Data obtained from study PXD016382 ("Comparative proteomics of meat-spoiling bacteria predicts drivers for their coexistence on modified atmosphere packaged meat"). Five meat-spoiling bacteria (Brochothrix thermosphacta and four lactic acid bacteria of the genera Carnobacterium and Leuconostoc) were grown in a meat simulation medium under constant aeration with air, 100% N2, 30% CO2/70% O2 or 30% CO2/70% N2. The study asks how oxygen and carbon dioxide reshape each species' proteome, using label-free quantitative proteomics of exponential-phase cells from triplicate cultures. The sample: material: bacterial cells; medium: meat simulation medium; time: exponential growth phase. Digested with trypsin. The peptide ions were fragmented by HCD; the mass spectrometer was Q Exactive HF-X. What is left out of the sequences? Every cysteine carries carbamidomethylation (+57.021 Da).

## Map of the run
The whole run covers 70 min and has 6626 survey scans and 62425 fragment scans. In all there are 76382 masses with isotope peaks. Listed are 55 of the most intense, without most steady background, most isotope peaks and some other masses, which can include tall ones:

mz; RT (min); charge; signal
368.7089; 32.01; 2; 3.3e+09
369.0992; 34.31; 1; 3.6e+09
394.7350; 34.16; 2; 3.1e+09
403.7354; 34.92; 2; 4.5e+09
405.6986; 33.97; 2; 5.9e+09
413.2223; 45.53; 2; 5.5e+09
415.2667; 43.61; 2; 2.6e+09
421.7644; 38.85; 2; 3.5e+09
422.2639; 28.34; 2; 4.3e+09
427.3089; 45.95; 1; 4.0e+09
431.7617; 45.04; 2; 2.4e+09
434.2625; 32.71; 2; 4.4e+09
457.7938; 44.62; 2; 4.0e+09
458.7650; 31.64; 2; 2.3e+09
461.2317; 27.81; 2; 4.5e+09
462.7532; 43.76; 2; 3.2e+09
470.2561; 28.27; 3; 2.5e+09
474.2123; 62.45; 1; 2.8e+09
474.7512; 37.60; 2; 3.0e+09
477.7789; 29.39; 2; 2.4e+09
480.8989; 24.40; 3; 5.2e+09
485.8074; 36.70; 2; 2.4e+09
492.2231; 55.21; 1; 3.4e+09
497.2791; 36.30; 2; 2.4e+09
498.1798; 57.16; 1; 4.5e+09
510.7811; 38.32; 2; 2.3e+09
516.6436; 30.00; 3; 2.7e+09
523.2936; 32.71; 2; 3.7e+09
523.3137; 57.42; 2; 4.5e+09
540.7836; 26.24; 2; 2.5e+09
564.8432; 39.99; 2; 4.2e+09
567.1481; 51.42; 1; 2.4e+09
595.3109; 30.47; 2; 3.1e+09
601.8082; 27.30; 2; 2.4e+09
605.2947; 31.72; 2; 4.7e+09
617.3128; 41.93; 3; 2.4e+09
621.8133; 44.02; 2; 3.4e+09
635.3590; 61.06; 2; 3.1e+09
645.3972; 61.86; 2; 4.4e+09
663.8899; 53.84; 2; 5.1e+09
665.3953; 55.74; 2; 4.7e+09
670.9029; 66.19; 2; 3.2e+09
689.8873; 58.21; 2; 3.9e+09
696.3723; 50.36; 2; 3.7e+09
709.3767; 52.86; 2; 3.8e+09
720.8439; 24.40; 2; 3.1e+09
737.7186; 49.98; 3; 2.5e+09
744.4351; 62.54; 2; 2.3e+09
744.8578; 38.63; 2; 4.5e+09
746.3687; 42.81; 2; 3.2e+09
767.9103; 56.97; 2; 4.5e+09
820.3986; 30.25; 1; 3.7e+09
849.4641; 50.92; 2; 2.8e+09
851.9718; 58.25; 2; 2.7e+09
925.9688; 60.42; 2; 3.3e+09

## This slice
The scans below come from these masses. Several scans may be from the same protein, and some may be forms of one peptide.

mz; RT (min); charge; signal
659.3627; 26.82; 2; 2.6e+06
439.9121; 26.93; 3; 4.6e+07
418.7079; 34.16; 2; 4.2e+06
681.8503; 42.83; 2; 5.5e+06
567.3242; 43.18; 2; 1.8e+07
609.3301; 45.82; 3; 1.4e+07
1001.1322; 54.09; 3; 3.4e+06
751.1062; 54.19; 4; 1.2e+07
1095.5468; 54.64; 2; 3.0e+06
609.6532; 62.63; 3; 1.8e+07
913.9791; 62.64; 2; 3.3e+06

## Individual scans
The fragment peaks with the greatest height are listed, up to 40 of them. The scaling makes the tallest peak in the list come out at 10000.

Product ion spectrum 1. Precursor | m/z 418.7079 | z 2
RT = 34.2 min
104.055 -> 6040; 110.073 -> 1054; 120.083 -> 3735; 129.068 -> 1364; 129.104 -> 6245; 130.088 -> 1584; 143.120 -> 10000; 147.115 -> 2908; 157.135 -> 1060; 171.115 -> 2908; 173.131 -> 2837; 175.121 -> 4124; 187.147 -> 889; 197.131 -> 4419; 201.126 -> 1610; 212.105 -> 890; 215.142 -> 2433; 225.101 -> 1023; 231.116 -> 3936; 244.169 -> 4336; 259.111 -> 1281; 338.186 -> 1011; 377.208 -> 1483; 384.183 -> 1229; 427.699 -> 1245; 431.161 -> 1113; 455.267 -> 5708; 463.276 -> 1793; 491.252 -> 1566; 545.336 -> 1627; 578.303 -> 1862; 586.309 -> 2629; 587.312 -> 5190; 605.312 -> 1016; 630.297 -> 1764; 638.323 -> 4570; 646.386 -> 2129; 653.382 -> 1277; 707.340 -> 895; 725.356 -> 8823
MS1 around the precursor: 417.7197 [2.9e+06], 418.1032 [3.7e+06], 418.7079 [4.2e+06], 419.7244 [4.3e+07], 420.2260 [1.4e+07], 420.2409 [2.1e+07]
Peak labels:
y1-18	129.104
imm M	104.055
a2	231.116
imm F	120.083
y1	147.115
y5	578.303
y4	463.276
y1-17	130.088
b2	259.111
b4	431.161
Putative peptide: (-17.03)-QFDGMKK
ID confidence: near certain
Protein: Probable DNA-directed RNA polymerase subunit delta (rpoE, A0AAW9JTI0)

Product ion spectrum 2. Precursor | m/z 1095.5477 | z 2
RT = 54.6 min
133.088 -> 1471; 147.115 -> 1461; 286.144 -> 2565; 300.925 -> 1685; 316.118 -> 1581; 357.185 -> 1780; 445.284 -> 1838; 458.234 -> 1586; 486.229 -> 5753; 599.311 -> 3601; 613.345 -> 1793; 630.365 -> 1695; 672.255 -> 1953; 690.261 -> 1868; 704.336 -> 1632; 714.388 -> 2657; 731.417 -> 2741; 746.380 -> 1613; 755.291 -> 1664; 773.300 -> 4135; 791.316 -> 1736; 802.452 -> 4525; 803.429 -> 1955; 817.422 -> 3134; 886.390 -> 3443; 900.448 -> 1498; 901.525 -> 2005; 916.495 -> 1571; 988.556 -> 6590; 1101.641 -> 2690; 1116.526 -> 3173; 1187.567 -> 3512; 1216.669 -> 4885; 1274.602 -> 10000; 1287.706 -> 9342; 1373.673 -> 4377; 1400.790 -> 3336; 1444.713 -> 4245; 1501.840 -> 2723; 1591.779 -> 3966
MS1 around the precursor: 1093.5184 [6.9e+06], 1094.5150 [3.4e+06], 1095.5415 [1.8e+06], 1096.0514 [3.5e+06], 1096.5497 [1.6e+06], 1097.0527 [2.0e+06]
Peak labels:
y12	1274.602
b5	486.229
y13	1373.673
y14	1444.713
y15	1591.779
b6	599.311
y11	1187.567
y10	1116.526
b8	817.422
y6	714.388
b3	286.144
y5	613.345
b4	357.185
b7	746.380
a5	458.234
int(DAE)	316.118
b9	916.495
y8	900.448
y1	147.115
Putative peptide: GLDAEIFAVSASEADTHLESK
ID confidence: near certain
Protein: PTS sugar transporter subunit IIB (RAK27_08300, A0AAW9JYT5)
Probable second peptide in the scan: SGETEDATIADISVATNAGQIK, 2+, precursor 1096.06. Ions: y4 445.284, y6 630.365, y7 731.417, b8 791.316, y8 802.452, y9 901.525, y10 988.556, y11 1101.641, y12 1216.669, y13 1287.706, y14 1400.790, y15 1501.840

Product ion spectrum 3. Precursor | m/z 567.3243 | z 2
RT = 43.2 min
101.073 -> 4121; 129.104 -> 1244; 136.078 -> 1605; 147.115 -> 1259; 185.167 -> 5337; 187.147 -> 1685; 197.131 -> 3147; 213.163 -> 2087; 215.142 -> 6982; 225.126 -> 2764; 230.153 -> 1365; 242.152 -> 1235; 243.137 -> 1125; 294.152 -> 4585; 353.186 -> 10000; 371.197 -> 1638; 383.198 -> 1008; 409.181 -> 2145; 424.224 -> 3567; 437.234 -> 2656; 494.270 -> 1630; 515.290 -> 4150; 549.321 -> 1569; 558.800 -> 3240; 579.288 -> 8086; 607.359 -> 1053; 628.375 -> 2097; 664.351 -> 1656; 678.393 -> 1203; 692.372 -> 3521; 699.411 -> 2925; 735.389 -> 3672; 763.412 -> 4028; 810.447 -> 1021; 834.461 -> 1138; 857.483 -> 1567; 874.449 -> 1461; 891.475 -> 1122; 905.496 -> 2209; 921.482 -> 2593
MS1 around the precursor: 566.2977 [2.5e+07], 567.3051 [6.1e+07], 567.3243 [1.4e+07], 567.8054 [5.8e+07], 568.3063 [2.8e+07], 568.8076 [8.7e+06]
Peak labels:
a2	185.167
y2	294.152
imm Q	101.073
y8	921.482
b2	213.163
y4	494.270
y8-64	857.483
y2-64	230.153
y1	147.115
y1-18	129.104
y6	678.393
y5	607.359
Putative peptide: VLDQALSLM(+15.99)K
ID confidence: near certain
Protein: PTS sugar transporter subunit IIB (RAK27_08300, A0AAW9JYT5)
Probable second peptide in the scan: QTAVADFVAGR, 2+, precursor 567.81. Ions: y5 549.321, y6 664.351, y7 735.389, y8 834.461, y9 905.496

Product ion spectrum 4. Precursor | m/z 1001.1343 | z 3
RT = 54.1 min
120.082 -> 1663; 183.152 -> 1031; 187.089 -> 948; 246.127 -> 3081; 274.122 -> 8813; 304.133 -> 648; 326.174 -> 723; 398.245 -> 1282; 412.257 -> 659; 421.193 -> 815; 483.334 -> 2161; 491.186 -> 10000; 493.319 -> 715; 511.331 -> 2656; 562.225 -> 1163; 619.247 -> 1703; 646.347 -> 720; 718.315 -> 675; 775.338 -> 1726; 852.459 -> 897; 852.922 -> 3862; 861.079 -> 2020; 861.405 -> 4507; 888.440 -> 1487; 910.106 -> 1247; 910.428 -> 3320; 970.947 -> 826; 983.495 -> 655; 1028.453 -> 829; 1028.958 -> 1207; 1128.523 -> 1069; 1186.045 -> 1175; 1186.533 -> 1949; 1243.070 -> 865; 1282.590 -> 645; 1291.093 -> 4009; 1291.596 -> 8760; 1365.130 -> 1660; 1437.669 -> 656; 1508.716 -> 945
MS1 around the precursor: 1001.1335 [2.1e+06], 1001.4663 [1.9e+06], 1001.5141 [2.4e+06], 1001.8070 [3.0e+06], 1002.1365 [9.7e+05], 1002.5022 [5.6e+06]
Peak labels:
b2	274.122
y22^2 M+1	1291.596
y22^2	1291.093
a2	246.127
imm F	120.082
y17^2 M+1	1028.958
y20^2	1186.045
y19^2	1128.523
y17^2	1028.453
y16^2	970.947
b3	421.193
int(PID)	326.174
y22-17^2	1282.590
Putative peptide: SWFPIDSIDEEVSHSNEEEDEVPRR
ID confidence: toss-up
Protein: Probable DNA-directed RNA polymerase subunit delta (rpoE, A0AAW9JTI0), if the peptide is right

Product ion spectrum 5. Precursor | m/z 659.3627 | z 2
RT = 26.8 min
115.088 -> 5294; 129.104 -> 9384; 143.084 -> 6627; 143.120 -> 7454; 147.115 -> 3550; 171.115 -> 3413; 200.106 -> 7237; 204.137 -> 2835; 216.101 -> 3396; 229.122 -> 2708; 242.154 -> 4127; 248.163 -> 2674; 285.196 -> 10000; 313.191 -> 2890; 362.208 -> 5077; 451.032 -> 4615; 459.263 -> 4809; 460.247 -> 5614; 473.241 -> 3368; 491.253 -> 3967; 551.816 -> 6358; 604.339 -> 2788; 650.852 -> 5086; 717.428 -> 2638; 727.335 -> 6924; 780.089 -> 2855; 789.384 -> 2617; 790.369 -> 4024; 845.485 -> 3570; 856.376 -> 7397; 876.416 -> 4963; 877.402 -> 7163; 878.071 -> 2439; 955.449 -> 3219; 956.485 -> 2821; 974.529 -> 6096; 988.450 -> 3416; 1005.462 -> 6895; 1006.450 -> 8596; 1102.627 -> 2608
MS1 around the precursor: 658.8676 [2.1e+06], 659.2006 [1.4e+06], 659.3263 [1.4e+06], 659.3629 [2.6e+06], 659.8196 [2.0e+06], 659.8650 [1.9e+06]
Peak labels:
y1-18	129.104
y9^2	551.816
y8	974.529
prec-17^2	650.852
y3	362.208
y4	491.253
y7	845.485
y1	147.115
b2	216.101
b4	473.241
y5	604.339
y6	717.428
y9	1102.627
Putative peptide: TNKEQLIESQK
ID confidence: near certain
Protein: Tyrosine-protein kinase CpsD (RAK27_08225, A0AAW9K4L9)

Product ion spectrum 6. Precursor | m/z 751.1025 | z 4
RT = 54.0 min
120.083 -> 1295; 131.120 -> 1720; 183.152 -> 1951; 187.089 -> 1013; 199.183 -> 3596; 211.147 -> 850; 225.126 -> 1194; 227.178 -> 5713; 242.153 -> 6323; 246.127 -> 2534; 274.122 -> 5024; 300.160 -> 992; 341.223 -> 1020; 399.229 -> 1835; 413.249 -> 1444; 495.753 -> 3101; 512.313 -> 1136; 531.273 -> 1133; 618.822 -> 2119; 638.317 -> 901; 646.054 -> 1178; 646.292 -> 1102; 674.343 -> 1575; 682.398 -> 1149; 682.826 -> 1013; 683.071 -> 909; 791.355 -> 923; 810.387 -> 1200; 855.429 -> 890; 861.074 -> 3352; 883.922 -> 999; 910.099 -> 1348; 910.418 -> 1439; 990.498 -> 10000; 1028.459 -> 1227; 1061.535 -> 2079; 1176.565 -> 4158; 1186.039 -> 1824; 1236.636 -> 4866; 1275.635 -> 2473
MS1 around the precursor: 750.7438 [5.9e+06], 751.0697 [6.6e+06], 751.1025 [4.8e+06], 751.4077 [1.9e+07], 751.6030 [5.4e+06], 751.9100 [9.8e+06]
Peak labels:
b2	274.122
y22^3	861.074
a2	246.127
y20^2	1186.039
y23^3	910.099
imm F	120.083
y17^2	1028.459
y22^4	646.054
y23^4	682.826
y23^4 M+1	683.071
Putative peptide: SWFPIDSIDEEVSHSNEEEDEVPRR
ID confidence: toss-up
Protein: Probable DNA-directed RNA polymerase subunit delta (rpoE, A0AAW9JTI0), if the peptide is right

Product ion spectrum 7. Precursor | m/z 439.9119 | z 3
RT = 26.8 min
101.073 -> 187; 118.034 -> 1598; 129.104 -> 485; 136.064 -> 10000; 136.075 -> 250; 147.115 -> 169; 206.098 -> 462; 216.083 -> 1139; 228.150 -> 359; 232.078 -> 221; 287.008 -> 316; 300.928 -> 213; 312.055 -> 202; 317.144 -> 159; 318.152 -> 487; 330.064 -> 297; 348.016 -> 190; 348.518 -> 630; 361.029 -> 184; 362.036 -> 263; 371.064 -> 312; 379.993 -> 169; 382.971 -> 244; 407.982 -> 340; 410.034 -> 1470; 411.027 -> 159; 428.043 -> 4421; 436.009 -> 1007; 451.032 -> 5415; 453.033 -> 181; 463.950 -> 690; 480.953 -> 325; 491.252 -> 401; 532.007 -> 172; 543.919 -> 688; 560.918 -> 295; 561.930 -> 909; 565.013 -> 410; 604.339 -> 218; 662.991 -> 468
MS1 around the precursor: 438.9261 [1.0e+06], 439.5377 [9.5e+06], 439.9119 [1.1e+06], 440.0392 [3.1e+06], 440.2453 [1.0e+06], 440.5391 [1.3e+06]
Same neutral mass as scan 5, in a different charge state and at about the same time. Shared peaks include scan 5's y1, y4 and y5.
Peak labels:
y4	491.252
y5	604.339
y1	147.115
Putative peptide: TNKEQLIESQK
ID confidence: very likely
Protein: Tyrosine-protein kinase CpsD (RAK27_08225, A0AAW9K4L9)

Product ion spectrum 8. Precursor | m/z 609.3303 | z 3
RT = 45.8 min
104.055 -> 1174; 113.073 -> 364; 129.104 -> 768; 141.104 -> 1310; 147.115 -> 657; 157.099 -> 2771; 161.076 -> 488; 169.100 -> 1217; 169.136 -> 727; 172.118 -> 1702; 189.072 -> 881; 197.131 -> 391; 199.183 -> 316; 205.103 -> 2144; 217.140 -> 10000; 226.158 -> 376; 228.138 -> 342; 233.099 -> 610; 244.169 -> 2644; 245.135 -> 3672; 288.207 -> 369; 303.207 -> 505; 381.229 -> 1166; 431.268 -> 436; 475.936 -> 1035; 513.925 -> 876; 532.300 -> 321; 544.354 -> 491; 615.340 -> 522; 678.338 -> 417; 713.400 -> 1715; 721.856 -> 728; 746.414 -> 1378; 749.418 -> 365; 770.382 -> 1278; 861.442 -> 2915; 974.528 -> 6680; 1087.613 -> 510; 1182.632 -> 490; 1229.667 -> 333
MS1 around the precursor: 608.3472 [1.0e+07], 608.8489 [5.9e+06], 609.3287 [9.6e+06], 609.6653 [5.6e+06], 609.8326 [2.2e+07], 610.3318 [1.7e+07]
Peak labels:
y2	244.169
a2	205.103
y13^2	713.400
imm M	104.055
y1-18	129.104
y1	147.115
b2	233.099
y11^2	615.340
y2-18	226.158
y11	1229.667
Putative peptide: TMPAPVGEYSHVTIVPK
ID confidence: very likely
Protein: RidA family protein (RAK27_04400, A0AAW9K375)
Probable second peptide in the scan: MILDSDIQGVK, 2+, precursor 609.83. Ions: b2 245.135, y3 303.207, y4 431.268, y5 544.354, y7 746.414, y8 861.442, y9 974.528, y10 1087.613

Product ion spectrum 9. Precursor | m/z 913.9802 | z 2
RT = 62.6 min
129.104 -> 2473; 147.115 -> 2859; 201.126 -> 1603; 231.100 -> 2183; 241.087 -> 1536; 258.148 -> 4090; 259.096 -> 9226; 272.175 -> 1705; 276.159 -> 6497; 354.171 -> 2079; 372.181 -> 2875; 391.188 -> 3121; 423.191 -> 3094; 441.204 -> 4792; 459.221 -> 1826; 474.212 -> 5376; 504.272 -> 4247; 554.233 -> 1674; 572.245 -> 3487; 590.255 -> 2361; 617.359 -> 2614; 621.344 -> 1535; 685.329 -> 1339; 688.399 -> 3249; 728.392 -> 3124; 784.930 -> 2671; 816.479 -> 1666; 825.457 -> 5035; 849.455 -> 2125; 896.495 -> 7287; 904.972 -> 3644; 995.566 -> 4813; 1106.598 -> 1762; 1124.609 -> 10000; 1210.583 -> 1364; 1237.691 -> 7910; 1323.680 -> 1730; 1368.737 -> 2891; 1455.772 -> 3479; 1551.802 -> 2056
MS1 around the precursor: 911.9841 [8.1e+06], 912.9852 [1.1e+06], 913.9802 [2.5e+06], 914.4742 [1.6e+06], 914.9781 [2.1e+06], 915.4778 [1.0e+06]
Peak labels:
y10	1124.609
b2	259.096
y11	1237.691
y8	896.495
y2	276.159
y7	825.457
y9	995.566
b4-18	441.204
y4	504.272
y2-18	258.148
prec-18^2	904.972
b5-18	572.245
y13	1455.772
y6	688.399
y13^2	728.392
y3	391.188
y12	1368.737
b3	372.181
y1	147.115
y14^2	784.930
y5	617.359
y1-18	129.104
b5	590.255
a2	231.100
y15^2	849.455
b3-18	354.171
b14	1551.802
y10-18	1106.598
b12	1323.680
int(LS)	201.126
b2-18	241.087
b11	1210.583
b6-18	685.329
Putative peptide: EELSMIEVAHAILDEK
ID confidence: near certain
Protein: Probable DNA-directed RNA polymerase subunit delta (rpoE, A0AAW9JTI0)

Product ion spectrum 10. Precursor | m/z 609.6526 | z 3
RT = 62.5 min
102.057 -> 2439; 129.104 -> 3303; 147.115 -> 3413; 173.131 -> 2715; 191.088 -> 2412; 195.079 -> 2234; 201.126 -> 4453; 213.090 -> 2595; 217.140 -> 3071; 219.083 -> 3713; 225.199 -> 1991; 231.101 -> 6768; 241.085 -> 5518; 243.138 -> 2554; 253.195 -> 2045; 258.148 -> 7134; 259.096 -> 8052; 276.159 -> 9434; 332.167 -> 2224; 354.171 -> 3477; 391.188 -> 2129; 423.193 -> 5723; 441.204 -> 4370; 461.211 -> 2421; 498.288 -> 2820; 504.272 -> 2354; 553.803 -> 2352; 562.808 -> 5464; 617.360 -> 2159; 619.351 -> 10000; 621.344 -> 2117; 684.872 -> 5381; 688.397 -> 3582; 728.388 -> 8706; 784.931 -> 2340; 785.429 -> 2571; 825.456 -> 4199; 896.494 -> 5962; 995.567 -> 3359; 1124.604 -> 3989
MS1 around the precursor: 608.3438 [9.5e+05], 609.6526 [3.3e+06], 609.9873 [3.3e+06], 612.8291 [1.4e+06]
Same neutral mass as scan 9, in a different charge state and at about the same time. The peaks in common include scan 9's y5, y6, y7, y8, y9, y10, y13^2 and y14^2.
Peak labels:
y11^2	619.351
y2	276.159
y13^2	728.388
b2	259.096
y2-18	258.148
a2	231.101
y8	896.494
b2-18	241.085
y10^2	562.808
y12^2	684.872
int(LS)	201.126
b4-18	441.204
y7	825.456
y10	1124.604
int(SM)	219.083
y6	688.397
b3-18	354.171
y1	147.115
y9	995.567
y1-18	129.104
y9^2	498.288
int(LS-28)	173.131
y14^2 M+1	785.429
int(EL)	243.138
a1	102.057
int(ELSM)	461.211
int(SM-28)	191.088
y4	504.272
y10-18^2	553.803
y14^2	784.931
int(LSM)	332.167
y5	617.360
y3	391.188
Putative peptide: EELSMIEVAHAILDEK
ID confidence: near certain
Protein: Probable DNA-directed RNA polymerase subunit delta (rpoE, A0AAW9JTI0)

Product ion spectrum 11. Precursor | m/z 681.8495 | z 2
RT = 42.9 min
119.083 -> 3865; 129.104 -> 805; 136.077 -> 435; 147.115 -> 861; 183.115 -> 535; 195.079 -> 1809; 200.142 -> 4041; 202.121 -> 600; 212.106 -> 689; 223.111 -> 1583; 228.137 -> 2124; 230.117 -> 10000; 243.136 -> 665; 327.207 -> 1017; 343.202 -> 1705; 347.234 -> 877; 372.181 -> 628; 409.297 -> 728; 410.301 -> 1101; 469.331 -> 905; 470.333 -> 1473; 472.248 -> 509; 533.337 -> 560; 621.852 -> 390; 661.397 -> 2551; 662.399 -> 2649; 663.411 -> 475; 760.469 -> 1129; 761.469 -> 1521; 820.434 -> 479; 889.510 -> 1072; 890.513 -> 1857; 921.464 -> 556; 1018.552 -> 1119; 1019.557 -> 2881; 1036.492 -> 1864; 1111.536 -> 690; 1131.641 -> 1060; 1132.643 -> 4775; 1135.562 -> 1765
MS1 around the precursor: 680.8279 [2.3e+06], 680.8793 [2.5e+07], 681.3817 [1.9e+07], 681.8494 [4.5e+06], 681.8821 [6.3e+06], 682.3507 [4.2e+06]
Peak labels:
a2	200.142
b2	228.137
y9	1036.492
y10	1135.562
b3	327.207
y1	147.115
y1-18	129.104
y8	921.464
Putative peptide: NLVDTTENLTDK
ID confidence: very likely
Protein: Uncharacterized protein (RAK27_04870, A0AAW9K408)

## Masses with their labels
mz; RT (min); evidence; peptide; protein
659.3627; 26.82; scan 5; TNKEQLIESQK; Tyrosine-protein kinase CpsD (A0AAW9K4L9)
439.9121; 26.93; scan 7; TNKEQLIESQK; Tyrosine-protein kinase CpsD (A0AAW9K4L9)
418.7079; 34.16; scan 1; (-17.03)-QFDGMKK; rpoE
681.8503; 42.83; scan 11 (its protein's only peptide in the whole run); NLVDTTENLTDK; Uncharacterized protein (A0AAW9K408) (rests on one peptide)
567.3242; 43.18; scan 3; VLDQALSLM(+15.99)K; PTS sugar transporter subunit IIB (A0AAW9JYT5)
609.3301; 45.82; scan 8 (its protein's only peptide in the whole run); TMPAPVGEYSHVTIVPK; RidA family protein (A0AAW9K375) (rests on one peptide)
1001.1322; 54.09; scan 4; SWFPIDSIDEEVSHSNEEEDEVPRR (uncertain); rpoE, if the peptide is right
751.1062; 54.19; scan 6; SWFPIDSIDEEVSHSNEEEDEVPRR (uncertain); rpoE, if the peptide is right
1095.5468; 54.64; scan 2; GLDAEIFAVSASEADTHLESK; PTS sugar transporter subunit IIB (A0AAW9JYT5)
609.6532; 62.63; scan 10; EELSMIEVAHAILDEK; rpoE
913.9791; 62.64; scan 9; EELSMIEVAHAILDEK; rpoE

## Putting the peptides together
- Scans 1, 9 and 10: 2 peptides of Probable DNA-directed RNA polymerase subunit delta (rpoE, A0AAW9JTI0). These scans cover residues 5-27 of its 204 residues. Scans 4 and 6 may belong here too.
- Scans 2 and 3: 2 peptides of PTS sugar transporter subunit IIB (RAK27_08300, A0AAW9JYT5). These scans cover residues 31-51 and 96-105 of its 105 residues.